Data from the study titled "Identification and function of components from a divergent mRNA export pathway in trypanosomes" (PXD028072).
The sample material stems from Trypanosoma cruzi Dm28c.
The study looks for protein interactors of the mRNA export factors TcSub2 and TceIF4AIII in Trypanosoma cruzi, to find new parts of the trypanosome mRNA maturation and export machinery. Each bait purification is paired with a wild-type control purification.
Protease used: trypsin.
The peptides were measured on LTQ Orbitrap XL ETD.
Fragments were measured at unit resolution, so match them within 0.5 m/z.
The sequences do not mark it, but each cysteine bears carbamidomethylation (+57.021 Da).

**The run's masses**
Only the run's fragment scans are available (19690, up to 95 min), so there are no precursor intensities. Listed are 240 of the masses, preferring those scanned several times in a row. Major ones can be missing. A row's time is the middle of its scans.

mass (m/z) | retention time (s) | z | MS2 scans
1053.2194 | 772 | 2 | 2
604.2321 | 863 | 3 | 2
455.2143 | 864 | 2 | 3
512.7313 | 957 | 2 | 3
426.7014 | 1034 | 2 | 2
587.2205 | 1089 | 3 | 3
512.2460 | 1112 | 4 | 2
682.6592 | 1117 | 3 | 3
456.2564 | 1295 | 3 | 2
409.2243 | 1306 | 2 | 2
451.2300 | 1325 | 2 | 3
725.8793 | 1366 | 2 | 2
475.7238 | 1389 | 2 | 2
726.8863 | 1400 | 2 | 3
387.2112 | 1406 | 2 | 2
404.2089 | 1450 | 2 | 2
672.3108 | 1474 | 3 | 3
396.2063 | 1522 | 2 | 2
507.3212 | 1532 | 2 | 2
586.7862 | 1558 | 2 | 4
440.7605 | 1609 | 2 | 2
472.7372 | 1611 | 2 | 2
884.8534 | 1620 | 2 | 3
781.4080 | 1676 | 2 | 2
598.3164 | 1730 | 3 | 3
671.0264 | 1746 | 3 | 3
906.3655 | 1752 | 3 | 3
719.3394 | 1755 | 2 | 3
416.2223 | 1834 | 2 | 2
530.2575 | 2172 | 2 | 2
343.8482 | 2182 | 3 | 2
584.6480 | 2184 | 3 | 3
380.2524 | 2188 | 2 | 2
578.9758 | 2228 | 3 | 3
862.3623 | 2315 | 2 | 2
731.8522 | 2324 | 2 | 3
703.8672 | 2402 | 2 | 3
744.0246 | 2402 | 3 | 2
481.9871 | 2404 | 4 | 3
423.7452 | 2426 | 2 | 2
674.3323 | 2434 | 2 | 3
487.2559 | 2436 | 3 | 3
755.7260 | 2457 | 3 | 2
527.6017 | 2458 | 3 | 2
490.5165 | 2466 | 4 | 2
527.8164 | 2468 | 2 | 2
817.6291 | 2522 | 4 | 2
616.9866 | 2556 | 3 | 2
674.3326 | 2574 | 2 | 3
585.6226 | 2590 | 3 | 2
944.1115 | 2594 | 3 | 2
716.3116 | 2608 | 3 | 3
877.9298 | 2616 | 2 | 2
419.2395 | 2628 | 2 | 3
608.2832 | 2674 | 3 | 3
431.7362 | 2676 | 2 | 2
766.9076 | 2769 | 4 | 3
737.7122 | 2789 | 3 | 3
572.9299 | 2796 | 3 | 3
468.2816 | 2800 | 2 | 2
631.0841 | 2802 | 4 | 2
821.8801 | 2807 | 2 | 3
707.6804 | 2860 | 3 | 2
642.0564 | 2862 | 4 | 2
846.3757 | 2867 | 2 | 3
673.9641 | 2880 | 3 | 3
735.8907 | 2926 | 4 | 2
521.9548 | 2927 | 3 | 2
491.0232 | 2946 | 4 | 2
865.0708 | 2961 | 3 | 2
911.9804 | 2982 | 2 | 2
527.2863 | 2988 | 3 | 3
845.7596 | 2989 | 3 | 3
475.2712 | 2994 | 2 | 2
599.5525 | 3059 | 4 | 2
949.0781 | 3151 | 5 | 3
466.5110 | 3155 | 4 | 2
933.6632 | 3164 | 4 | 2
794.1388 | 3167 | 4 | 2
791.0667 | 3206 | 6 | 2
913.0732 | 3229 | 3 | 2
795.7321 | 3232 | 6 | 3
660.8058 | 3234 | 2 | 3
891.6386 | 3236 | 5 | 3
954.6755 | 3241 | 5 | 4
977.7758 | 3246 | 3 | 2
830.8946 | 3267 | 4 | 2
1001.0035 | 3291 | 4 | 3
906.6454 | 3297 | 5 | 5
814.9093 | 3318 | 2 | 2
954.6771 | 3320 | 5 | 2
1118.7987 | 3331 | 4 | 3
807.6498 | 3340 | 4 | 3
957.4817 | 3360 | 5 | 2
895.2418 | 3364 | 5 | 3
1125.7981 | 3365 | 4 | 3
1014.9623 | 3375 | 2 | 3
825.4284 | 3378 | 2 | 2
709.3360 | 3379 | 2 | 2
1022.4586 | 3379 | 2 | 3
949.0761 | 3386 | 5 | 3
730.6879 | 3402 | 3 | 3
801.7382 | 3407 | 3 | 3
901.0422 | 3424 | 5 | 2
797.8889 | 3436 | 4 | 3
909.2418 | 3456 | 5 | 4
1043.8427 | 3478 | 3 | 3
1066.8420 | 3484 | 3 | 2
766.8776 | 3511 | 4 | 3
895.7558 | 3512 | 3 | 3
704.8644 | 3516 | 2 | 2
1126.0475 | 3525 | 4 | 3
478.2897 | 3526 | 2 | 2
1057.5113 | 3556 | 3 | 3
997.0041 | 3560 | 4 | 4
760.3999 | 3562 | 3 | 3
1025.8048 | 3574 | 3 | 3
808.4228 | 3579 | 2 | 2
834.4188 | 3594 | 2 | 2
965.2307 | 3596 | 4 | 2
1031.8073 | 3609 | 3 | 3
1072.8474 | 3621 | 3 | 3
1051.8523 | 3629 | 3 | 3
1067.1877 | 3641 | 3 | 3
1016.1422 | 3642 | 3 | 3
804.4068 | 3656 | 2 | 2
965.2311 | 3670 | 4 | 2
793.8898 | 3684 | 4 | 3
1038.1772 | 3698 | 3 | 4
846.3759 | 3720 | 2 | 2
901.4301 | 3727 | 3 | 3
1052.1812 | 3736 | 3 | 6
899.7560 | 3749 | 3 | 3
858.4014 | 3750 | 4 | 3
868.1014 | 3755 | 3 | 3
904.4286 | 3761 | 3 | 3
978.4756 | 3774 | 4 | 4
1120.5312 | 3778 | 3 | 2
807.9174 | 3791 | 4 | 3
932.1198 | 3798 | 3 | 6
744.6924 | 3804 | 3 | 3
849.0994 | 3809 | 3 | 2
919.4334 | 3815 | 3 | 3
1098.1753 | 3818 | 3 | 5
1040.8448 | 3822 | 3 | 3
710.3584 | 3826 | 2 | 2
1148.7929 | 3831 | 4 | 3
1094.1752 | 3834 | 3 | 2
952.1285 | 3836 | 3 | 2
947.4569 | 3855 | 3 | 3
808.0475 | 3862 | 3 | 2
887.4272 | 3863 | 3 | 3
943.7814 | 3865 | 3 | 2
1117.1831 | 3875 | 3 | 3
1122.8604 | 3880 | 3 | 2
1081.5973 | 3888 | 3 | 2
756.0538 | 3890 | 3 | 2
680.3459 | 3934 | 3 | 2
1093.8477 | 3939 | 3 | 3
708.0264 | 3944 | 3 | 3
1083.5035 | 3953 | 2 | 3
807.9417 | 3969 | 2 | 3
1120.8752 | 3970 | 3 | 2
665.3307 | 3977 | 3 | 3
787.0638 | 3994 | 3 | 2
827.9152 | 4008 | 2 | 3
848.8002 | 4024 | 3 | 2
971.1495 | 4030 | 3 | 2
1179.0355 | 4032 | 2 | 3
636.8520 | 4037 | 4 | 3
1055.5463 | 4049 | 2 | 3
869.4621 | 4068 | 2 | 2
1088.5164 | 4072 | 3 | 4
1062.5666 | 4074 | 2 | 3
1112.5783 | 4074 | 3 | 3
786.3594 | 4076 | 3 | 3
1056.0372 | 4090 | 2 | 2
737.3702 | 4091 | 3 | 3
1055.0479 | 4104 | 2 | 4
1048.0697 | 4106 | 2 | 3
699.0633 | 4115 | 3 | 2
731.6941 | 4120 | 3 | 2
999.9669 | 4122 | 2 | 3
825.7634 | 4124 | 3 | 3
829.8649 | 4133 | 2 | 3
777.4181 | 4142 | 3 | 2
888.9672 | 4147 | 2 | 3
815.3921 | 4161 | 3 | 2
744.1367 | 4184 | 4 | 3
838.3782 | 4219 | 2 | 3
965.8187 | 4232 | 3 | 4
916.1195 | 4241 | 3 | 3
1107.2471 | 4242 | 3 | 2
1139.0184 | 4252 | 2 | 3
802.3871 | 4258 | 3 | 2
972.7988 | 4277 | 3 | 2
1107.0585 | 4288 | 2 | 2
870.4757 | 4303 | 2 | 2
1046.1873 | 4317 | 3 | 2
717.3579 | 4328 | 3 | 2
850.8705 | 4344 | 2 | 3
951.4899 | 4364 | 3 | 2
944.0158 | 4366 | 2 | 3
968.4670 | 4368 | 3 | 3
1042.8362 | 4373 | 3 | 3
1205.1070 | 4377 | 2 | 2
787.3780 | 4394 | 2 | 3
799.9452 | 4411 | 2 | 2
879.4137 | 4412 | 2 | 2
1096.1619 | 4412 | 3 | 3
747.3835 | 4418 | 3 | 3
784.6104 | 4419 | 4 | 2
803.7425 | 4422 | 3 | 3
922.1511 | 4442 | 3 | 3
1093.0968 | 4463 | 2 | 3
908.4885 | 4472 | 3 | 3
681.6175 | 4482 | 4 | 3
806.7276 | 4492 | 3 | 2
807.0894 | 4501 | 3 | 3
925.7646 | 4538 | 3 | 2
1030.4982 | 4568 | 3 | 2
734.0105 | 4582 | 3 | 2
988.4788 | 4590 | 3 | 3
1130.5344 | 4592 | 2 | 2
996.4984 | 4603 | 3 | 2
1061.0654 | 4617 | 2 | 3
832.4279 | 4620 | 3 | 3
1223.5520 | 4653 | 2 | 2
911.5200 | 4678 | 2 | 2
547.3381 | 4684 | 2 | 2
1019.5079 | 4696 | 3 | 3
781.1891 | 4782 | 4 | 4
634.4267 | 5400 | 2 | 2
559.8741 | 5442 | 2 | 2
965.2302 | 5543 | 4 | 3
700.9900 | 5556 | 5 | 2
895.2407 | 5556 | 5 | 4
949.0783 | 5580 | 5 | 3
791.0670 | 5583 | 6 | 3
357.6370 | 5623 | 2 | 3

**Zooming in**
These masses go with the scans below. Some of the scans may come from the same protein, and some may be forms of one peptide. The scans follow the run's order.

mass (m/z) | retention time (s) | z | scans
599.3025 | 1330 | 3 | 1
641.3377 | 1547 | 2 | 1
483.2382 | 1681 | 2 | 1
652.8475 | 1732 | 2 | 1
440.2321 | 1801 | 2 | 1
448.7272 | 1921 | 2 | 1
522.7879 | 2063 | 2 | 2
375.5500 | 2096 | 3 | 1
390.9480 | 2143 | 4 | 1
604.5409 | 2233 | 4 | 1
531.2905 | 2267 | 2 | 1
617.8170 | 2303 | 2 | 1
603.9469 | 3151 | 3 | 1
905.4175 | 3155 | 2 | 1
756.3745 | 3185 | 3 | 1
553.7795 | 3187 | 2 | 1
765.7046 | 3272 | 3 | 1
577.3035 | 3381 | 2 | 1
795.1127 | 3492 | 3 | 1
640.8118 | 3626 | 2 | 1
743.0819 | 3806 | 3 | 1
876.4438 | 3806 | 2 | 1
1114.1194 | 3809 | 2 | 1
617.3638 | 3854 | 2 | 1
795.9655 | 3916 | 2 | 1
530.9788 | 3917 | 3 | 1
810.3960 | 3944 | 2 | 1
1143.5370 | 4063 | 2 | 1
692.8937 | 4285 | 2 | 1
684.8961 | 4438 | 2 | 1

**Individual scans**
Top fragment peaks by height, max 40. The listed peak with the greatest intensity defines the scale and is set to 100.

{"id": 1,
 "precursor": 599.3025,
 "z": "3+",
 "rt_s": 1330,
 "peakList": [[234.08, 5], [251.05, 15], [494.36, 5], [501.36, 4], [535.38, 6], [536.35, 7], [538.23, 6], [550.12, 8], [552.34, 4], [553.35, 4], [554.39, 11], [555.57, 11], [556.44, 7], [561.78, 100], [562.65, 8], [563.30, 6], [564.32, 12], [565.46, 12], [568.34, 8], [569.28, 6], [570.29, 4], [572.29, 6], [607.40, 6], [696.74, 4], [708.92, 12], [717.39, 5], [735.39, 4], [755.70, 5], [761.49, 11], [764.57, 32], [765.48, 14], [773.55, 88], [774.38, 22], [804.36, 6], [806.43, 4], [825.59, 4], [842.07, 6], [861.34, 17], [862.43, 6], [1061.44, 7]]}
Sequence: IHENLKAEGSGQQEQK
Chance of being right: 0.99
From: non-specific serine/threonine protein kinase (C4B63_111g47, A0A2V2UVC6)
Annotated peaks: {"251.05": "b2", "494.36": "b4", "561.78": "y15^3", "607.40": "b5", "696.74": "b13^2", "708.92": "y13^2", "735.39": "b6", "761.49": "b14^2", "764.57": "y14-H2O^2", "773.55": "y14^2", "804.36": "y7", "806.43": "b7", "825.59": "b15^2", "842.07": "y15^2", "861.34": "y8", "862.43": "y8 13C", "1061.44": "y10"}

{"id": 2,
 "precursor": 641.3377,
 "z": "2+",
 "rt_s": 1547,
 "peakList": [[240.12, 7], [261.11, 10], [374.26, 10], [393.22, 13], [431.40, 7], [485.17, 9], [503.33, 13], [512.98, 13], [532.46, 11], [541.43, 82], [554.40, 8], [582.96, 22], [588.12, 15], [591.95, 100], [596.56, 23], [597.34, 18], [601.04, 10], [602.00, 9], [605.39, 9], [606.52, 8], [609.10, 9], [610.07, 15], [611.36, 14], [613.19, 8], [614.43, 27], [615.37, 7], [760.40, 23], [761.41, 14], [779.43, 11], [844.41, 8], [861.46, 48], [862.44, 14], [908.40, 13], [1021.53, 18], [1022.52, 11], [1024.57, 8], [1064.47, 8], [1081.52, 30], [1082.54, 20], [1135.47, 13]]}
Sequence: VTGYTKEEINK
Chance of being right: 0.99
From: Malate dehydrogenase (TCDM_04026, V5BHN5)
Annotated peaks: {"240.12": "b3-H2O", "261.11": "y2", "374.26": "y3", "393.22": "a4", "431.40": "y7^2", "485.17": "y4-H2O", "503.33": "y4", "512.98": "y8^2", "532.46": "y9-H2O^2", "541.43": "y9^2", "582.96": "y10-H2O^2", "591.95": "y10^2", "760.40": "y6", "779.43": "b7", "844.41": "y7-NH3", "861.46": "y7", "862.44": "y7 13C", "908.40": "b8", "1021.53": "b9", "1022.52": "b9 13C", "1024.57": "y8", "1064.47": "y9-NH3", "1081.52": "y9", "1082.54": "y9 13C", "1135.47": "b10"}

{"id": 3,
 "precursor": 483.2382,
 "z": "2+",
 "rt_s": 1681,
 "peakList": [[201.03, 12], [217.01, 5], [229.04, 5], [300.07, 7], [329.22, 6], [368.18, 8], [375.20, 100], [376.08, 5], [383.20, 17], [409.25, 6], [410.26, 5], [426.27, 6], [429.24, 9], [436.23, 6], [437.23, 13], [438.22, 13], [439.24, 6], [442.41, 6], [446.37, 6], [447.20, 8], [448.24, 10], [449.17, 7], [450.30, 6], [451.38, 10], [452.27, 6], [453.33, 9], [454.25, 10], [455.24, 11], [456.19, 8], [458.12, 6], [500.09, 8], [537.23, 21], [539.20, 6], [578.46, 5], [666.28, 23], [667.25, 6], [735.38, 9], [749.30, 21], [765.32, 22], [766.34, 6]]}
Sequence: AEVEAGYAR
Chance of being right: 0.99
From: Flagellum attachment zone protein 2 (C4B63_41g229, A0A2V2V5M8)
Annotated peaks: {"201.03": "b2", "229.04": "y2-NH3", "300.07": "b3", "383.20": "y7^2", "409.25": "y3", "429.24": "b4", "500.09": "b5", "537.23": "y5", "539.20": "b6-H2O", "666.28": "y6", "667.25": "y6 13C", "765.32": "y7", "766.34": "y7 13C"}

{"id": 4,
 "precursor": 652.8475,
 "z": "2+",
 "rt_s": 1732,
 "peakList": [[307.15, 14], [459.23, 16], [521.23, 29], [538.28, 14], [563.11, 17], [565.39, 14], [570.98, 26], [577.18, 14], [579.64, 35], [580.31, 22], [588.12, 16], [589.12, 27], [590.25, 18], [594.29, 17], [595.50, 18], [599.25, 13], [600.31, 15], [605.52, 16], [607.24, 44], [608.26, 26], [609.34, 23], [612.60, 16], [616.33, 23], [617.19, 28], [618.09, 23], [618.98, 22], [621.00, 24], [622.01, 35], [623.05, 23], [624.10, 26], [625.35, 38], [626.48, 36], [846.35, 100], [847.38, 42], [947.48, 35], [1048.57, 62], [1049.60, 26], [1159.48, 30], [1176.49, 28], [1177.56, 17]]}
Sequence: KQTTPVETLCK
Chance of being right: 0.99
From: non-specific serine/threonine protein kinase (C4B63_111g47, A0A2V2UVC6)
Annotated peaks: {"307.15": "y2", "459.23": "b4", "521.23": "y4", "538.28": "b5-H2O", "846.35": "y7", "847.38": "y7 13C", "947.48": "y8", "1048.57": "y9", "1049.60": "y9 13C", "1176.49": "y10", "1177.56": "y10 13C"}

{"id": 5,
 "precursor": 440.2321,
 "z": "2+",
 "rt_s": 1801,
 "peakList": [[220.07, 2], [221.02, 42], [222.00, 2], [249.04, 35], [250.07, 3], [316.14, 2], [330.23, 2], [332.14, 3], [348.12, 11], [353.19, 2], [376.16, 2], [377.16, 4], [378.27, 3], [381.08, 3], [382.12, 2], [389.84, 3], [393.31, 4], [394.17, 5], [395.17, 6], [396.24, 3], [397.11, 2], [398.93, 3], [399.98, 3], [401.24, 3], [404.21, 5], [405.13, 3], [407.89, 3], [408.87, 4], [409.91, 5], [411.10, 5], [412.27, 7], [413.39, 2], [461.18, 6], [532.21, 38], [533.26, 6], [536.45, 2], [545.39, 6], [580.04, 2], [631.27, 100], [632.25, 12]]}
Sequence: TFVAEAGGK
Chance of being right: 0.99
From: Malate dehydrogenase (TCDM_04026, V5BHN5)
Annotated peaks: {"221.02": "a2", "249.04": "b2", "332.14": "y4", "348.12": "b3", "401.24": "b4-H2O", "461.18": "y5", "532.21": "y6", "533.26": "y6 13C", "631.27": "y7", "632.25": "y7 13C"}

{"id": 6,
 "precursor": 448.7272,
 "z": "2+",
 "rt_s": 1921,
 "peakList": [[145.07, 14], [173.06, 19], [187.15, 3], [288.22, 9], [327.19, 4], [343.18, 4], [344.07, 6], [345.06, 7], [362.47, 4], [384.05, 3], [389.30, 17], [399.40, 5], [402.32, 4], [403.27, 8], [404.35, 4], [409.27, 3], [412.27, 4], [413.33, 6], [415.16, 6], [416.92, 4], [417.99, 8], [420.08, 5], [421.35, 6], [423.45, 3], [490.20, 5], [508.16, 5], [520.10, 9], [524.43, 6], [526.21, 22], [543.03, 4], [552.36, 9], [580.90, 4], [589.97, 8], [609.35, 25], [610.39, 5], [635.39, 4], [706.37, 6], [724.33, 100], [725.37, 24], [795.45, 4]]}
Sequence: TADGYTLR
Chance of being right: 0.99
From: Small ribosomal subunit protein eS1B (Tc00.1047053511001.9, Q4DZ41) (or a close relative)
Annotated peaks: {"145.07": "a2", "173.06": "b2", "288.22": "y2 or b3", "327.19": "b4-H2O", "345.06": "b4", "389.30": "y3", "490.20": "b5-H2O", "508.16": "b5", "552.36": "y4", "609.35": "y5 or b6", "706.37": "y6-H2O", "724.33": "y6", "725.37": "y6 13C", "795.45": "y7"}

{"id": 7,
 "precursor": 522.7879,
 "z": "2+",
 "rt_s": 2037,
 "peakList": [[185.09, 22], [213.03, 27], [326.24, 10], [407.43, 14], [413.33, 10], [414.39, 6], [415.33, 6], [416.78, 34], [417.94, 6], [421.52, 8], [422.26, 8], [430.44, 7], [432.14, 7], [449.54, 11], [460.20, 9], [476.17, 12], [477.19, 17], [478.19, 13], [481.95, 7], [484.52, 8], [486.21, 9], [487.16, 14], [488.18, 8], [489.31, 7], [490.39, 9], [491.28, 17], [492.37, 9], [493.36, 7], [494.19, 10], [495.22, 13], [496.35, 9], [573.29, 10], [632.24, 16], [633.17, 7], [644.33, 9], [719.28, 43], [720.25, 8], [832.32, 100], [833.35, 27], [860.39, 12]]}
Sequence: IVLSEAQER
Chance of being right: 0.98
From: Flagellum attachment zone protein 2 (C4B63_41g229, A0A2V2V5M8)
Annotated peaks: {"185.09": "a2", "213.03": "b2", "326.24": "b3", "413.33": "b4", "415.33": "y3-NH3", "416.78": "y7^2", "432.14": "y3", "486.21": "y4-NH3", "632.24": "y5", "633.17": "y5 13C", "719.28": "y6", "720.25": "y6 13C", "832.32": "y7", "833.35": "y7 13C"}

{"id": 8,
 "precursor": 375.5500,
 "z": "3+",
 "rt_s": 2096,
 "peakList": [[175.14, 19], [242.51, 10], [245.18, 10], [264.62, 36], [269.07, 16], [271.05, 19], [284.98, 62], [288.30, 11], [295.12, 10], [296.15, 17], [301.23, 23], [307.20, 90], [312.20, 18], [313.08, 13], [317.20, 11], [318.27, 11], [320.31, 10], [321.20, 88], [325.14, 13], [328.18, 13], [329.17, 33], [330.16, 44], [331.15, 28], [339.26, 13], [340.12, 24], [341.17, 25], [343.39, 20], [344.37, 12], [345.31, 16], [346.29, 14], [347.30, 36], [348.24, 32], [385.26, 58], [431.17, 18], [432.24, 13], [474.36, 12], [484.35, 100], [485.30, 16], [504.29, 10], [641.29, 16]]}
Sequence: RCNPIVPLR
Chance of being right: 0.99
From: Small ribosomal subunit protein eS1B (Tc00.1047053511001.9, Q4DZ41) (or a close relative)
Annotated peaks: {"175.14": "y1", "264.62": "b4^2", "288.30": "y2", "312.20": "b5-H2O^2", "317.20": "b2", "321.20": "b5^2", "385.26": "y3", "431.17": "b3", "484.35": "y4", "485.30": "y4 13C", "641.29": "b5"}

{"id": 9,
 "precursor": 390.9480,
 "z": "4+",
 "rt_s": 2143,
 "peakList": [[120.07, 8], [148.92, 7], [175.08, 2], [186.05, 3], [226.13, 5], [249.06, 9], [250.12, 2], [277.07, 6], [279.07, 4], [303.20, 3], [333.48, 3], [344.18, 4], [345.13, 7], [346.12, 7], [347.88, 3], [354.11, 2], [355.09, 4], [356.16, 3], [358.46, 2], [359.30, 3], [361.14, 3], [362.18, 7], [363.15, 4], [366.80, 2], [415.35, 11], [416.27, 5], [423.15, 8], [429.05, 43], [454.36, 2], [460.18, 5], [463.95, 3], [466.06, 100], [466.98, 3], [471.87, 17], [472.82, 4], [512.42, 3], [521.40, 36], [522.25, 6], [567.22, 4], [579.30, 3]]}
Sequence: FEDKPDYSYLKR
Chance of being right: 0.99
From: non-specific serine/threonine protein kinase (C4B63_111g47, A0A2V2UVC6)
Annotated peaks: {"175.08": "y1", "249.06": "a2", "277.07": "b2", "303.20": "y2", "415.35": "y6^2", "423.15": "y10-H2O^3", "429.05": "y10^3", "466.06": "y11-H2O^3", "471.87": "y11^3", "521.40": "y8^2", "579.30": "y4"}

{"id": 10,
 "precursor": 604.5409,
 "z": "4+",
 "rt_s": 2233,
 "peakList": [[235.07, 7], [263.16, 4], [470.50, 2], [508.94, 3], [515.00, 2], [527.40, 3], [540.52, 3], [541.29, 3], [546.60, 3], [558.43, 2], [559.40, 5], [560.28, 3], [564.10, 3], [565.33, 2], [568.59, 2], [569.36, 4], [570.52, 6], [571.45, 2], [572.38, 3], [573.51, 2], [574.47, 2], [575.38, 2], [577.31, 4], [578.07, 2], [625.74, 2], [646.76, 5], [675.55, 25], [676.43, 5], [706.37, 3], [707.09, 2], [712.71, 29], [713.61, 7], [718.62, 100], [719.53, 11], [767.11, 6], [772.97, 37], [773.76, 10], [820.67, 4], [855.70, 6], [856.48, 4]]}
Sequence: VYESNLADLNKTQGDDDAYRK
Chance of being right: 0.85
From: Small ribosomal subunit protein eS1B (Tc00.1047053511001.9, Q4DZ41) (or a close relative)
Annotated peaks: {"235.07": "a2", "263.16": "b2", "706.37": "b6", "712.71": "y19-H2O^3 or y19-NH3^3", "718.62": "y19^3", "772.97": "y20^3"}

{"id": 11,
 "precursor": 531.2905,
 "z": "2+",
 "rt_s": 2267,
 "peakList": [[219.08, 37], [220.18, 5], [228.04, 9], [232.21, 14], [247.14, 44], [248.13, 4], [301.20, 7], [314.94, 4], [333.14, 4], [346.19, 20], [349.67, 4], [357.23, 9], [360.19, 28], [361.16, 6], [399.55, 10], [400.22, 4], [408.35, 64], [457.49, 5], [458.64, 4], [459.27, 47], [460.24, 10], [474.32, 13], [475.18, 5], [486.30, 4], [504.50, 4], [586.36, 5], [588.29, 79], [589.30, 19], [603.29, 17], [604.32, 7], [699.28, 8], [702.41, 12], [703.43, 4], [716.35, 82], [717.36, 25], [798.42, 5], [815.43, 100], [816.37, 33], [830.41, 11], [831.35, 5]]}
Sequence: FVVQEVQGR
Chance of being right: 0.99
From: Small ribosomal subunit protein eS1B (Tc00.1047053511001.9, Q4DZ41) (or a close relative)
Annotated peaks: {"219.08": "a2", "232.21": "y2", "247.14": "b2", "346.19": "b3", "360.19": "y3", "361.16": "y3 13C", "408.35": "y7^2", "459.27": "y4", "460.24": "y4 13C", "474.32": "b4", "475.18": "b4 13C", "586.36": "b5-NH3", "588.29": "y5", "589.30": "y5 13C", "603.29": "b5", "604.32": "b5 13C", "699.28": "y6-NH3", "702.41": "b6", "703.43": "b6 13C", "716.35": "y6", "717.36": "y6 13C", "798.42": "y7-NH3", "815.43": "y7", "816.37": "y7 13C", "830.41": "b7", "831.35": "b7 13C"}

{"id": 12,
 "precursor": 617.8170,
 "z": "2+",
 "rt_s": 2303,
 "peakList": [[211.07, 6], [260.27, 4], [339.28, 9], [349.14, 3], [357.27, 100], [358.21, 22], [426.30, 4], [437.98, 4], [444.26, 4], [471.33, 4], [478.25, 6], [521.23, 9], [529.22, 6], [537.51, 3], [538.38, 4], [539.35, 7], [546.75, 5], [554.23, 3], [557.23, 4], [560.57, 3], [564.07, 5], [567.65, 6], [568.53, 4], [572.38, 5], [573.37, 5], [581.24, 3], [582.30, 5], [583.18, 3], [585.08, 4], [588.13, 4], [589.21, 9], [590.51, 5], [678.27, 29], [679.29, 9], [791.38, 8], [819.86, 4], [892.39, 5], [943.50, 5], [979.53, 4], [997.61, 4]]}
Sequence: AALSTIAEESSR
Chance of being right: 0.99
From: Flagellum attachment zone protein 2 (C4B63_41g229, A0A2V2V5M8)
Annotated peaks: {"349.14": "y3", "426.30": "b5-H2O", "444.26": "b5", "478.25": "y4", "539.35": "b6-H2O", "546.75": "y10^2", "557.23": "b6", "582.30": "y11^2", "589.21": "y5-H2O", "678.27": "y6", "679.29": "y6 13C", "791.38": "y7", "892.39": "y8", "979.53": "y9"}

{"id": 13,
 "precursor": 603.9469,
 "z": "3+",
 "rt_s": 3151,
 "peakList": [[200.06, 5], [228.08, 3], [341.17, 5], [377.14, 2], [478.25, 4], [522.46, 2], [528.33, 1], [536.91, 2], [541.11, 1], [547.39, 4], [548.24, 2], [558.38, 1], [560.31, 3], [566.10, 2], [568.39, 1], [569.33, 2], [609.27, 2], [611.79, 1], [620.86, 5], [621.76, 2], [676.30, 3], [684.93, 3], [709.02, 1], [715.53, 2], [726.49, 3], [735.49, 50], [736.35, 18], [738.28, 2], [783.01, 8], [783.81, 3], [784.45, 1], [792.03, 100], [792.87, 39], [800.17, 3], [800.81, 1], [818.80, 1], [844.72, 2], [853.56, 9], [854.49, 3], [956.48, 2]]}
Sequence: NLLTQFHSMEMTSDR
Chance of being right: 0.99
From: Small ribosomal subunit protein eS1B (Tc00.1047053511001.9, Q4DZ41) (or a close relative)
Annotated peaks: {"200.06": "a2", "228.08": "b2", "341.17": "b3", "478.25": "y4", "547.39": "y9^2", "566.10": "y14^3", "620.86": "y10^2", "684.93": "y11^2", "735.49": "y12^2", "738.28": "y6", "783.01": "y13-H2O^2", "792.03": "y13^2"}

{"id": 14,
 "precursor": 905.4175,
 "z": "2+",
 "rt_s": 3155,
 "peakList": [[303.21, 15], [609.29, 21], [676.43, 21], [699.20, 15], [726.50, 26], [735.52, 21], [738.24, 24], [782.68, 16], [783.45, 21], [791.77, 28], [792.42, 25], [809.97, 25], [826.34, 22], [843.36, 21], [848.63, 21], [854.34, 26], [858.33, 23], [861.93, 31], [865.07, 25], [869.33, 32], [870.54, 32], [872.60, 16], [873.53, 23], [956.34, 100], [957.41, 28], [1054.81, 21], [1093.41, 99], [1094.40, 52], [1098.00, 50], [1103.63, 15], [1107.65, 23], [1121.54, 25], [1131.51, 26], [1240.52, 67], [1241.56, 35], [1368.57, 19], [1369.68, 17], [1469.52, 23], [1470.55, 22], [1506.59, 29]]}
Same neutral mass as scan 13, at another charge and at about the same time. Recurring here: scan 13's y6, y12^2 and y13^2.
Sequence: NLLTQFHSMEMTSDR
Chance of being right: 0.99
From: Small ribosomal subunit protein eS1B (Tc00.1047053511001.9, Q4DZ41) (or a close relative)
Annotated peaks: {"609.29": "y5", "726.50": "y12-H2O^2", "735.52": "y12^2", "738.24": "y6", "791.77": "y13^2", "848.63": "y14^2", "854.34": "b7", "869.33": "y7", "956.34": "y8", "957.41": "y8 13C", "1093.41": "y9", "1094.40": "y9 13C", "1240.52": "y10", "1241.56": "y10 13C", "1368.57": "y11", "1369.68": "y11 13C", "1469.52": "y12", "1470.55": "y12 13C"}

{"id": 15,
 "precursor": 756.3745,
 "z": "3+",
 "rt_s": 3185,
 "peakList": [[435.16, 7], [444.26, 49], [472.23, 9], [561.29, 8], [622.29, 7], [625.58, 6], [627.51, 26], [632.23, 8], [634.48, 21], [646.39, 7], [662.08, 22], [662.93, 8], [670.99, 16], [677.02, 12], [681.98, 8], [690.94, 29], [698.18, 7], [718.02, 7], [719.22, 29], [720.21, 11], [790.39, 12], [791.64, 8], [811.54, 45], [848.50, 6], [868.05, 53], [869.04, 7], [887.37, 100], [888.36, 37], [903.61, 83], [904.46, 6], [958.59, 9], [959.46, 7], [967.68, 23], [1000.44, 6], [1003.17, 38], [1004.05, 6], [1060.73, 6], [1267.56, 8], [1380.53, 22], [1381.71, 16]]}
Sequence: FDAQALLNAHGEIPASAEGEAR
Chance of being right: 0.99
From: Small ribosomal subunit protein eS1B (Tc00.1047053511001.9, Q4DZ41) (or a close relative)
Annotated peaks: {"444.26": "y9^2 or b4-H2O", "561.29": "y5", "632.23": "y6", "634.48": "b12^2", "646.39": "b6", "662.08": "y13^2", "681.98": "b13-H2O^2", "690.94": "b13^2", "698.18": "y14^2", "719.22": "y7", "720.21": "y7 13C", "790.39": "y8", "811.54": "y16^2", "868.05": "y17^2", "887.37": "y9", "888.36": "y9 13C", "903.61": "y18^2", "958.59": "y19-H2O^2", "967.68": "y19^2", "1000.44": "y10", "1003.17": "y20^2", "1060.73": "y21^2", "1267.56": "b12", "1380.53": "b13", "1381.71": "b13 13C"}

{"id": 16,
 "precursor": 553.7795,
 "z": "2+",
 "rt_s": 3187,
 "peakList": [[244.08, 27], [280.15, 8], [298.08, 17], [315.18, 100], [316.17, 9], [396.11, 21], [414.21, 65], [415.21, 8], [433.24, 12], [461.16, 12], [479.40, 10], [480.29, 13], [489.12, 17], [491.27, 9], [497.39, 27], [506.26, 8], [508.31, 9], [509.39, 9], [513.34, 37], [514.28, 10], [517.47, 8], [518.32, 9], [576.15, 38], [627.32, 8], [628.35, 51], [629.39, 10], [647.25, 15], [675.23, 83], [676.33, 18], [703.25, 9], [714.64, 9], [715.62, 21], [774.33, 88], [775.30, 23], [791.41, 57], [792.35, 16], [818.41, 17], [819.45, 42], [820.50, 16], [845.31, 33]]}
Sequence: EWYDVVAPK
Chance of being right: 0.99
From: Small ribosomal subunit protein eS1B (Tc00.1047053511001.9, Q4DZ41) (or a close relative)
Annotated peaks: {"244.08": "y2", "298.08": "b2-H2O", "315.18": "y3", "414.21": "y4", "415.21": "y4 13C", "461.16": "b3-H2O", "513.34": "y5", "514.28": "y5 13C", "576.15": "b4-H2O", "628.35": "y6", "629.39": "y6 13C", "675.23": "b5-H2O", "676.33": "b5-H2O 13C", "774.33": "b6-H2O", "775.30": "b6-H2O 13C", "791.41": "y7"}

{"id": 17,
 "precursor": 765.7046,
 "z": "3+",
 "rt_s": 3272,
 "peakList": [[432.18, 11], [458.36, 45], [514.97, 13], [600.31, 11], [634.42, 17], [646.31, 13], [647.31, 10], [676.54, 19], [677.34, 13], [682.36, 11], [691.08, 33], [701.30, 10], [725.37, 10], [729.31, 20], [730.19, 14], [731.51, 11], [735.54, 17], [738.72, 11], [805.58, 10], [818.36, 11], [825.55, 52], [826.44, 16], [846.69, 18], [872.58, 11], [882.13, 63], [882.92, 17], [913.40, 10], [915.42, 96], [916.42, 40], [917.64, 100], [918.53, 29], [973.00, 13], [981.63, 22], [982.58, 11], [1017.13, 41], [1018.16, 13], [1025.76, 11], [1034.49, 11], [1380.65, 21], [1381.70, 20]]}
Against scan 15, the neutral mass is about 27.99 Da heavier. Recurring here: that scan's b6, b12^2, b13 and b13^2. Moved by the same mass, divided by the ion's charge: that scan's y8 to 818.36, y9 to 915.42, y13^2 to 676.54, y16^2 to 825.55, y17^2 to 882.13.
Sequence: FDAQALLNAHGEIPAS[+27.9949]AEGEAR
Chance of being right: 0.80
From: Small ribosomal subunit protein eS1B (Tc00.1047053511001.9, Q4DZ41) (or a close relative), if the peptide is right
Annotated peaks: {"432.18": "y4", "458.36": "y9^2", "514.97": "y10^2", "634.42": "b12^2", "646.31": "b6", "676.54": "y13^2", "691.08": "b13^2", "729.31": "y7-H2O", "818.36": "y8", "825.55": "y16^2", "882.13": "y17^2", "915.42": "y9", "916.42": "y9 13C", "917.64": "y18^2", "981.63": "y19^2", "1017.13": "y20^2", "1025.76": "b20^2", "1380.65": "b13", "1381.70": "b13 13C"}

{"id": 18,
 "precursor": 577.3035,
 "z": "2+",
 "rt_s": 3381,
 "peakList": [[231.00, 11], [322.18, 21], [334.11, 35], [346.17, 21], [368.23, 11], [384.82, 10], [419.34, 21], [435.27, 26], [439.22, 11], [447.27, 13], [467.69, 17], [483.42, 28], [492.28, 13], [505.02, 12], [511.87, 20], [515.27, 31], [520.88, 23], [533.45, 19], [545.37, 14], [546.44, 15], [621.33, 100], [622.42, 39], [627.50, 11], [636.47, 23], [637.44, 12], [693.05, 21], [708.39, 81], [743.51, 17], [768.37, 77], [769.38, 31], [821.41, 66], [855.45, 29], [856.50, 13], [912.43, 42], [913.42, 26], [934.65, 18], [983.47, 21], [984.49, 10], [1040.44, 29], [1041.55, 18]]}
Sequence: IGAGSFGEIFR
Chance of being right: 0.99
From: non-specific serine/threonine protein kinase (C4B63_111g47, A0A2V2UVC6)
Annotated peaks: {"322.18": "y2", "368.23": "b5-H2O", "384.82": "y6^2", "419.34": "y7-H2O^2", "435.27": "y3", "483.42": "y9-H2O^2", "492.28": "y9^2", "511.87": "y10-H2O^2", "515.27": "b6-H2O", "520.88": "y10^2", "621.33": "y5", "622.42": "y5 13C", "768.37": "y6", "769.38": "y6 13C", "855.45": "y7", "856.50": "y7 13C", "912.43": "y8", "913.42": "y8 13C", "983.47": "y9", "984.49": "y9 13C", "1040.44": "y10", "1041.55": "y10 13C"}

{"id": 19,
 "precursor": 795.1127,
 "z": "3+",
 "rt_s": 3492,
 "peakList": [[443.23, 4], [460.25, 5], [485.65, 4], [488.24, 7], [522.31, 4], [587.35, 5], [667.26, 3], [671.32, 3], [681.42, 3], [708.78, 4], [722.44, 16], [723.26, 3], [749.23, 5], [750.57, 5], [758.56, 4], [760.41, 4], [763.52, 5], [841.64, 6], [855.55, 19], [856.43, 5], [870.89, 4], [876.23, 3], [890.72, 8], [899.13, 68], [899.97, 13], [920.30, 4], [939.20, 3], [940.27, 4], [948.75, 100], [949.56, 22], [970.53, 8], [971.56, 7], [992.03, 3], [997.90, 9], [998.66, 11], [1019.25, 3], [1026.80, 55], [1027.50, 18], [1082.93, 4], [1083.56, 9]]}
Sequence: AFIGVVSNPVNS[+27.9949]TVPIAAETLKK
Chance of being right: 0.20
Could also be: AFIGVVSNPVNST[+27.9949]VPIAAETLKK 0.15
From: Malate dehydrogenase (TCDM_04026, V5BHN5), if the peptide is right
Annotated peaks, assuming the first: {"488.24": "b5", "587.35": "b6", "671.32": "y6-H2O", "722.44": "y21^3", "760.41": "y7", "855.55": "y16^2 or y8-H2O", "899.13": "y17^2", "948.75": "y18^2", "970.53": "y9", "997.90": "y19^2", "1026.80": "y20^2", "1083.56": "y21^2"}

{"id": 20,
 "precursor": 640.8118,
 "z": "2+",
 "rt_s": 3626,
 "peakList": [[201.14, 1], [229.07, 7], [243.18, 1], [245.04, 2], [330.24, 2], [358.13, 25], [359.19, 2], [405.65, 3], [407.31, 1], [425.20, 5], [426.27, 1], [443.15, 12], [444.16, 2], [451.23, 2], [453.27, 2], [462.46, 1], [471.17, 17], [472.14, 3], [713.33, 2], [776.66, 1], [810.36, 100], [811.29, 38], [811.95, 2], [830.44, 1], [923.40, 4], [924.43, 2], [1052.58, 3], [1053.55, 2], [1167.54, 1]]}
Sequence: not identified

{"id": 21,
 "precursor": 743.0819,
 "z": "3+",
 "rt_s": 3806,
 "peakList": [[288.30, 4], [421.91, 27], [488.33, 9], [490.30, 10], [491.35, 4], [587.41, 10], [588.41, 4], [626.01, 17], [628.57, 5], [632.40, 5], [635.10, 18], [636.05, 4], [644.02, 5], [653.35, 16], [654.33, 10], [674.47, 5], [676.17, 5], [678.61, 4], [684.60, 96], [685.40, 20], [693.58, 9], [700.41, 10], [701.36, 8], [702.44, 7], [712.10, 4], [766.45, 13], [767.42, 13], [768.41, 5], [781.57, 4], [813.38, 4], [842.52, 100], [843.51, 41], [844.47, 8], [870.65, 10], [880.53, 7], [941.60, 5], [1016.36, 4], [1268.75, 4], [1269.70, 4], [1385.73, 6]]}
Sequence: AFIGVVSNPVNSTVPIAAETLK
Chance of being right: 0.90
From: Malate dehydrogenase (TCDM_04026, V5BHN5)
Annotated peaks: {"421.91": "y8^2", "488.33": "b5", "490.30": "y4", "491.35": "y4 13C", "587.41": "b6", "588.41": "b6 13C", "632.40": "y6", "635.10": "b13-H2O^2", "644.02": "b13^2", "674.47": "b7", "684.60": "b14-H2O^2", "693.58": "b14^2", "842.52": "y8", "843.51": "y8 13C", "870.65": "y17^2", "941.60": "y9", "1268.75": "b13-H2O", "1269.70": "b13-NH3", "1385.73": "b14"}

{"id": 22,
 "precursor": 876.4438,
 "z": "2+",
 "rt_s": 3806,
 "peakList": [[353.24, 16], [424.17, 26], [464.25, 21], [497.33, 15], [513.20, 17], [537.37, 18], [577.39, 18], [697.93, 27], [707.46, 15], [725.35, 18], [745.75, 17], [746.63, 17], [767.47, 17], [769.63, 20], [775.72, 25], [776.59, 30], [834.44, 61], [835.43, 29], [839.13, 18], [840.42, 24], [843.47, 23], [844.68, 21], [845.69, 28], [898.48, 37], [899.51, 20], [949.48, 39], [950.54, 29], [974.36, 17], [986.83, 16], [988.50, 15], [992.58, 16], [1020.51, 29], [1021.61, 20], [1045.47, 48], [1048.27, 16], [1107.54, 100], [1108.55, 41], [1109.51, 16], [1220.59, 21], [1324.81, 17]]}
Sequence: SISAGDISADGSLLAFAR via the M+1 peak
Chance of being right: 0.90
From: Poly(A) export protein (TCDM_09440, V5B5G8)
Annotated peaks: {"464.25": "y4", "513.20": "b6-H2O", "577.39": "y5", "834.44": "y8", "835.43": "y8 13C", "949.48": "y9", "950.54": "y9 13C", "974.36": "b11", "1020.51": "y10", "1021.61": "y10 13C", "1107.54": "y11", "1108.55": "y11 13C", "1220.59": "y12"}

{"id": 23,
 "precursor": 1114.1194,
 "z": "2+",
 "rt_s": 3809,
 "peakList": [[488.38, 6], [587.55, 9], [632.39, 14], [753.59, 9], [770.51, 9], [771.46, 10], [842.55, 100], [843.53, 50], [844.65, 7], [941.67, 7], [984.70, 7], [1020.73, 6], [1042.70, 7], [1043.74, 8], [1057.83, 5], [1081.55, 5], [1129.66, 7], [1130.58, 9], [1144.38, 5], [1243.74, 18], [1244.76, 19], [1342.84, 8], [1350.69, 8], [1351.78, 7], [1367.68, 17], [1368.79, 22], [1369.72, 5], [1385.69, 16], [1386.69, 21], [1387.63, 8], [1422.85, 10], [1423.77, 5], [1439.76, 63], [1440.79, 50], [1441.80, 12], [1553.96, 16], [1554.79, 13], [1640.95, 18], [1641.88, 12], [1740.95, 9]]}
Same neutral mass as scan 21, in a different charge state and at about the same time. The peaks in common include scan 21's b5, b6, b14, y6, y8 and y9.
Sequence: AFIGVVSNPVNSTVPIAAETLK
Chance of being right: 0.99
From: Malate dehydrogenase (TCDM_04026, V5BHN5)
Annotated peaks: {"488.38": "b5", "587.55": "b6", "632.39": "y6", "770.51": "b8-H2O", "771.46": "b8-NH3", "842.55": "y8", "843.53": "y8 13C", "941.67": "y9", "984.70": "b10", "1042.70": "y10", "1081.55": "b11-NH3", "1129.66": "y11", "1243.74": "y12", "1342.84": "y13", "1367.68": "b14-H2O", "1368.79": "b14-NH3", "1369.72": "b14-NH3 13C", "1385.69": "b14", "1422.85": "y14-NH3", "1423.77": "y14-NH3 13C", "1439.76": "y14", "1440.79": "y14 13C", "1553.96": "y15", "1554.79": "y15 13C", "1640.95": "y16", "1641.88": "y16 13C"}

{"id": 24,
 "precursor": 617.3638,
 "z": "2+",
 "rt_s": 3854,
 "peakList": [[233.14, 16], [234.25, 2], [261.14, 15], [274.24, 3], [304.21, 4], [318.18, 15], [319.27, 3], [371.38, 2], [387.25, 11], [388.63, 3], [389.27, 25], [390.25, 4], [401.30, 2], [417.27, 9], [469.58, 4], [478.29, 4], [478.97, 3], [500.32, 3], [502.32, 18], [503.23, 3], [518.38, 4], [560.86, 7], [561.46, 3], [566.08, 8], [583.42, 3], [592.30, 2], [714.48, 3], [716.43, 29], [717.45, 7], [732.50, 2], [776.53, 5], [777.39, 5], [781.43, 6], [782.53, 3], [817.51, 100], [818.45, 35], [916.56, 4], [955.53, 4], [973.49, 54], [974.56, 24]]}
Sequence: LFGVTTLDLVR
Chance of being right: 0.99
From: Malate dehydrogenase (TCDM_04026, V5BHN5)
Annotated peaks: {"233.14": "a2", "261.14": "b2", "274.24": "y2", "318.18": "b3", "387.25": "y3", "389.27": "a4", "417.27": "b4", "500.32": "b5-H2O", "502.32": "y4", "503.23": "y4 13C", "518.38": "b5", "560.86": "y10^2", "714.48": "b7-H2O", "716.43": "y6", "717.45": "y6 13C", "732.50": "b7", "817.51": "y7", "818.45": "y7 13C", "916.56": "y8", "955.53": "y9-H2O", "973.49": "y9", "974.56": "y9 13C"}

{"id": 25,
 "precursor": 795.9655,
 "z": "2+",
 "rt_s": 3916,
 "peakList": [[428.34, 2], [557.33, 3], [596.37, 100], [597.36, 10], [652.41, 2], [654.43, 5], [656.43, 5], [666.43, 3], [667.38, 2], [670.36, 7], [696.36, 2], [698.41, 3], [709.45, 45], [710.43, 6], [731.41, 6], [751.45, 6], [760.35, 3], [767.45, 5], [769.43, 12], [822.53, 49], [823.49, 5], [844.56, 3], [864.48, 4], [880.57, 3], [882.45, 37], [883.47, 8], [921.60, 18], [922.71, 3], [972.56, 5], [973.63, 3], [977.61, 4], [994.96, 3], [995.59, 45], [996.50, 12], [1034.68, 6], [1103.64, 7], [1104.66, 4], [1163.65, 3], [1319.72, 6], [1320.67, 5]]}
Sequence: ALDGAELVLIPAGVPR
Chance of being right: 0.99
From: Malate dehydrogenase (TCDM_04026, V5BHN5)
Annotated peaks: {"557.33": "b6", "596.37": "y6", "597.36": "y6 13C", "652.41": "b7-H2O", "670.36": "b7", "709.45": "y7", "710.43": "y7 13C", "751.45": "b8-H2O", "769.43": "b8", "822.53": "y8", "823.49": "y8 13C", "864.48": "b9-H2O", "882.45": "b9", "883.47": "b9 13C", "921.60": "y9", "922.71": "y9 13C", "977.61": "b10-H2O", "995.59": "b10", "996.50": "b10 13C", "1034.68": "y10", "1319.72": "b14", "1320.67": "b14 13C"}

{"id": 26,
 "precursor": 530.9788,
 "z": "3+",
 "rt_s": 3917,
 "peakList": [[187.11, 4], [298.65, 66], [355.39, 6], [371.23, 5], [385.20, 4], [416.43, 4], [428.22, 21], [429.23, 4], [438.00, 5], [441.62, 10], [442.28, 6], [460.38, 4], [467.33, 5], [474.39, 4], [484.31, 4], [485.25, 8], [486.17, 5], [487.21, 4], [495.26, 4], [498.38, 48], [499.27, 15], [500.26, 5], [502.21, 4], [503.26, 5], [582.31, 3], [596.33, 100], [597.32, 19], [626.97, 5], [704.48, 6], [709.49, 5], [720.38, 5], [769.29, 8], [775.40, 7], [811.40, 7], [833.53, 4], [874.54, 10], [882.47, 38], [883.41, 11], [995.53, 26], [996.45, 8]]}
The same neutral mass as scan 25, at another charge and at about the same time. Recurring here: that scan's b8, b9, b10, y6 and y7.
Sequence: ALDGAELVLIPAGVPR
Chance of being right: 0.90
From: Malate dehydrogenase (TCDM_04026, V5BHN5)
Annotated peaks: {"298.65": "y6^2", "355.39": "y7^2", "371.23": "y3", "385.20": "b8^2", "428.22": "y4 or b5", "441.62": "b9^2", "498.38": "b10^2", "499.27": "y5", "500.26": "y5 13C", "596.33": "y6", "597.32": "y6 13C", "709.49": "y7", "769.29": "b8", "882.47": "b9", "883.41": "b9 13C", "995.53": "b10", "996.45": "b10 13C"}

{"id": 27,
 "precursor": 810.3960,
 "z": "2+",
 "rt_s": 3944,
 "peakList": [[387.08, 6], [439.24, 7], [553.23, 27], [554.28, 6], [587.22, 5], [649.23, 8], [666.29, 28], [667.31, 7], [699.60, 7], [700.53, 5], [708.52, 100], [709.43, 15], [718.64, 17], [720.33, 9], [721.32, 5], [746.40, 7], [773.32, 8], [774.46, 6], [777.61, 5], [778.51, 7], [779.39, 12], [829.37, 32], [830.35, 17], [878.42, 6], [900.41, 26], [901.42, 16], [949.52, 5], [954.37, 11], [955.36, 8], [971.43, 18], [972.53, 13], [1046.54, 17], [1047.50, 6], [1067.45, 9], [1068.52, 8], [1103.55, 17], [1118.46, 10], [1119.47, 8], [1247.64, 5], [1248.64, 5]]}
Sequence: GFPAEFAAYLNYTR
Chance of being right: 0.99
From: non-specific serine/threonine protein kinase (C4B63_111g47, A0A2V2UVC6)
Annotated peaks: {"439.24": "y3", "553.23": "y4", "554.28": "y4 13C", "666.29": "y5", "667.31": "y5 13C", "708.52": "y12^2", "720.33": "b7", "721.32": "b7 13C", "773.32": "b8-H2O", "829.37": "y6", "830.35": "y6 13C", "900.41": "y7", "901.42": "y7 13C", "954.37": "b9", "955.36": "b9 13C", "971.43": "y8", "972.53": "y8 13C", "1067.45": "b10", "1118.46": "y9", "1119.47": "y9 13C", "1247.64": "y10", "1248.64": "y10 13C"}

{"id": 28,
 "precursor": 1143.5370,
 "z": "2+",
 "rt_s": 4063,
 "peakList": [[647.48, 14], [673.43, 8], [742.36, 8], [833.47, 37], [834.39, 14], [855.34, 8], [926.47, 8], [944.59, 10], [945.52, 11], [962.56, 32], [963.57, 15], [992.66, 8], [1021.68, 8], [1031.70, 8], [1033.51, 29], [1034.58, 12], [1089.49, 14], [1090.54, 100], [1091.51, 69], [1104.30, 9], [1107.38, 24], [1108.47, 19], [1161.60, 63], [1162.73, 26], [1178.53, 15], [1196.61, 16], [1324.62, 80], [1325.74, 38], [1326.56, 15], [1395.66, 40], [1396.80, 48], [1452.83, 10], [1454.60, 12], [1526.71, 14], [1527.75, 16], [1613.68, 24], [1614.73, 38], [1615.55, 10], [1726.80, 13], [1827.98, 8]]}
Sequence: DGAGSATLSMAYAGAEWSNSVLK
Chance of being right: 0.99
From: Malate dehydrogenase (TCDM_04026, V5BHN5)
Annotated peaks: {"647.48": "y6", "673.43": "b8", "742.36": "b9-H2O", "833.47": "y7", "834.39": "y7 13C", "945.52": "y8-NH3", "962.56": "y8", "963.57": "y8 13C", "1033.51": "y9", "1034.58": "y9 13C", "1090.54": "y10", "1091.51": "y10 13C", "1161.60": "y11", "1162.73": "y11 13C", "1178.53": "b13-H2O", "1196.61": "b13", "1324.62": "y12", "1325.74": "y12 13C", "1395.66": "y13", "1526.71": "y14", "1527.75": "y14 13C", "1613.68": "y15", "1726.80": "y16 or b18", "1827.98": "y17"}

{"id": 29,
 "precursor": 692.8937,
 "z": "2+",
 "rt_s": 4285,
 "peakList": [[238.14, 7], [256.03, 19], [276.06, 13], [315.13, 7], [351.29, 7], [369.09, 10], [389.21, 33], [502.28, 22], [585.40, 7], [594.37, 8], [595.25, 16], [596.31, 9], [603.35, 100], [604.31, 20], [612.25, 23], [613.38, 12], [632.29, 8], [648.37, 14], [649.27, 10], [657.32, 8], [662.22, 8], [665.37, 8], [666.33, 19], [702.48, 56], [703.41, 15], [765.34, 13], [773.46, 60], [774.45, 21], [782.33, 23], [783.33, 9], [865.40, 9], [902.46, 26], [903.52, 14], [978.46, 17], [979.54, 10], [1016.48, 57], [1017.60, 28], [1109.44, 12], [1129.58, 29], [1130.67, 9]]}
Sequence: [+42.0106]-VNINEAVTLLTR
Chance of being right: 0.45
From: Small ribosomal subunit protein eS1B (Tc00.1047053511001.9, Q4DZ41) (or a close relative), if the peptide is right
Annotated peaks: {"238.14": "b2-H2O", "256.03": "b2", "276.06": "y2", "351.29": "b3-H2O", "369.09": "b3", "389.21": "y3", "502.28": "y4", "585.40": "y5-H2O", "594.37": "b5-H2O", "595.25": "b5-NH3", "603.35": "y5", "604.31": "y5 13C", "612.25": "b5", "613.38": "b5 13C", "665.37": "b6-H2O", "666.33": "b6-NH3", "702.48": "y6", "703.41": "y6 13C", "765.34": "b7-NH3", "773.46": "y7", "774.45": "y7 13C", "782.33": "b7", "783.33": "b7 13C", "865.40": "b8-H2O", "902.46": "y8", "903.52": "y8 13C", "978.46": "b9-H2O", "979.54": "b9-H2O 13C", "1016.48": "y9", "1017.60": "y9 13C", "1109.44": "b10", "1129.58": "y10", "1130.67": "y10 13C"}

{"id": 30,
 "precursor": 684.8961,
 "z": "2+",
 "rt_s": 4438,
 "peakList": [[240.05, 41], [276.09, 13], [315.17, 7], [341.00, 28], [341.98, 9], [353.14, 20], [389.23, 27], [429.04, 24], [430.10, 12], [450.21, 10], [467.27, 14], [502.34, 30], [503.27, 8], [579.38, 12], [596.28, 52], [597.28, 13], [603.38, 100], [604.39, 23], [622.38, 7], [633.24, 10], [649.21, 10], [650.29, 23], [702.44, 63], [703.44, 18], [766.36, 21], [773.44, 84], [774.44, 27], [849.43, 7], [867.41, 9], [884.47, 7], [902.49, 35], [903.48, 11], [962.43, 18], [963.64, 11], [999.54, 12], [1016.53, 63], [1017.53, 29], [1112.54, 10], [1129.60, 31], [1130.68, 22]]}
Sequence: [+26.0157]-VNINEAVTLLTR
Chance of being right: 0.60
From: Small ribosomal subunit protein eS1B (Tc00.1047053511001.9, Q4DZ41) (or a close relative), if the peptide is right
Annotated peaks: {"240.05": "b2", "276.09": "y2", "353.14": "b3", "389.23": "y3", "450.21": "b4-NH3", "467.27": "b4", "502.34": "y4", "503.27": "y4 13C", "579.38": "b5-NH3", "596.28": "b5", "597.28": "b5 13C", "603.38": "y5", "604.39": "y5 13C", "622.38": "y11^2", "649.21": "b6-H2O", "650.29": "b6-NH3", "702.44": "y6", "703.44": "y6 13C", "766.36": "b7", "773.44": "y7", "774.44": "y7 13C", "849.43": "b8-H2O", "867.41": "b8", "884.47": "y8-H2O", "902.49": "y8", "903.48": "y8 13C", "962.43": "b9-H2O", "999.54": "y9-NH3", "1016.53": "y9", "1017.53": "y9 13C", "1112.54": "y10-NH3", "1129.60": "y10", "1130.68": "y10 13C"}

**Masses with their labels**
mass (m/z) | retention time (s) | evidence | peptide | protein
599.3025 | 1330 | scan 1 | IHENLKAEGSGQQEQK | non-specific serine/threonine protein kinase (A0A2V2UVC6)
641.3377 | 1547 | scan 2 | VTGYTKEEINK | Malate dehydrogenase (V5BHN5)
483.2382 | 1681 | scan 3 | AEVEAGYAR | Flagellum attachment zone protein 2 (A0A2V2V5M8)
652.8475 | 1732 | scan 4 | KQTTPVETLCK | non-specific serine/threonine protein kinase (A0A2V2UVC6)
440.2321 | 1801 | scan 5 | TFVAEAGGK | Malate dehydrogenase (V5BHN5)
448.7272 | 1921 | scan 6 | TADGYTLR | Tc00.1047053511001.9 (or a close relative)
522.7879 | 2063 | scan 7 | IVLSEAQER | Flagellum attachment zone protein 2 (A0A2V2V5M8)
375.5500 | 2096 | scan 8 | RCNPIVPLR | Tc00.1047053511001.9 (or a close relative)
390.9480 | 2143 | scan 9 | FEDKPDYSYLKR | non-specific serine/threonine protein kinase (A0A2V2UVC6)
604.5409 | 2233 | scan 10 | VYESNLADLNKTQGDDDAYRK | Tc00.1047053511001.9 (or a close relative)
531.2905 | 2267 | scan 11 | FVVQEVQGR | Tc00.1047053511001.9 (or a close relative)
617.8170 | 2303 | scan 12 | AALSTIAEESSR | Flagellum attachment zone protein 2 (A0A2V2V5M8)
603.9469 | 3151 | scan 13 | NLLTQFHSMEMTSDR | Tc00.1047053511001.9 (or a close relative)
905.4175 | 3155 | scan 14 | NLLTQFHSMEMTSDR | Tc00.1047053511001.9 (or a close relative)
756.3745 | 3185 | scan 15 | FDAQALLNAHGEIPASAEGEAR | Tc00.1047053511001.9 (or a close relative)
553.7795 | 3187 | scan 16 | EWYDVVAPK | Tc00.1047053511001.9 (or a close relative)
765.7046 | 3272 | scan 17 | FDAQALLNAHGEIPAS[+27.9949]AEGEAR (uncertain) | Tc00.1047053511001.9 (or a close relative), if the peptide is right
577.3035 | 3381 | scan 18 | IGAGSFGEIFR | non-specific serine/threonine protein kinase (A0A2V2UVC6)
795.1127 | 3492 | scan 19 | AFIGVVSNPVNS[+27.9949]TVPIAAETLKK (only a guess) | Malate dehydrogenase (V5BHN5), if the peptide is right
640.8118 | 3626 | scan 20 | unassigned | -
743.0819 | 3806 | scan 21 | AFIGVVSNPVNSTVPIAAETLK | Malate dehydrogenase (V5BHN5)
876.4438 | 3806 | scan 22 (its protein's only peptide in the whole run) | SISAGDISADGSLLAFAR via the M+1 peak | Poly(A) export protein (V5B5G8) (rests on one peptide)
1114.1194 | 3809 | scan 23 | AFIGVVSNPVNSTVPIAAETLK | Malate dehydrogenase (V5BHN5)
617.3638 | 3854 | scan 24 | LFGVTTLDLVR | Malate dehydrogenase (V5BHN5)
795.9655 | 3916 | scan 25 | ALDGAELVLIPAGVPR | Malate dehydrogenase (V5BHN5)
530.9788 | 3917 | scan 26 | ALDGAELVLIPAGVPR | Malate dehydrogenase (V5BHN5)
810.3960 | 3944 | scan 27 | GFPAEFAAYLNYTR | non-specific serine/threonine protein kinase (A0A2V2UVC6)
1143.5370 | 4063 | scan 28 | DGAGSATLSMAYAGAEWSNSVLK | Malate dehydrogenase (V5BHN5)
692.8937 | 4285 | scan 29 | [+42.0106]-VNINEAVTLLTR (only a guess) | Tc00.1047053511001.9 (or a close relative), if the peptide is right
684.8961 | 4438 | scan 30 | [+26.0157]-VNINEAVTLLTR (uncertain) | Tc00.1047053511001.9 (or a close relative), if the peptide is right

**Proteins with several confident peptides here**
- Scans 1, 4, 9, 18 and 27: 5 peptides of non-specific serine/threonine protein kinase (C4B63_111g47, A0A2V2UVC6). These scans cover residues 17-27, 237-261, 265-276 and 300-315 of its 330 residues.
- Scans 2, 5, 21, 23, 24, 25, 26 and 28: 6 peptides of Malate dehydrogenase (TCDM_04026, V5BHN5). These scans cover residues 62-88, 119-140, 150-160, 163-171 and 224-246 of its 318 residues. Scan 19 may belong here too.
- Scans 3, 7 and 12: 3 peptides of Flagellum attachment zone protein 2 (C4B63_41g229, A0A2V2V5M8). These scans cover residues 585-596, 951-959 and 990-998 of its 1420 residues.
- Scans 6, 8, 10, 11, 13, 14, 15 and 16: 7 peptides of Small ribosomal subunit protein eS1B (Tc00.1047053511001.9, Q4DZ41). These scans cover residues 28-36, 65-85, 88-111, 131-138, 202-210 and 225-246 of its 261 residues. Each could also come from a close relative. Scans 17, 29 and 30 may belong here too.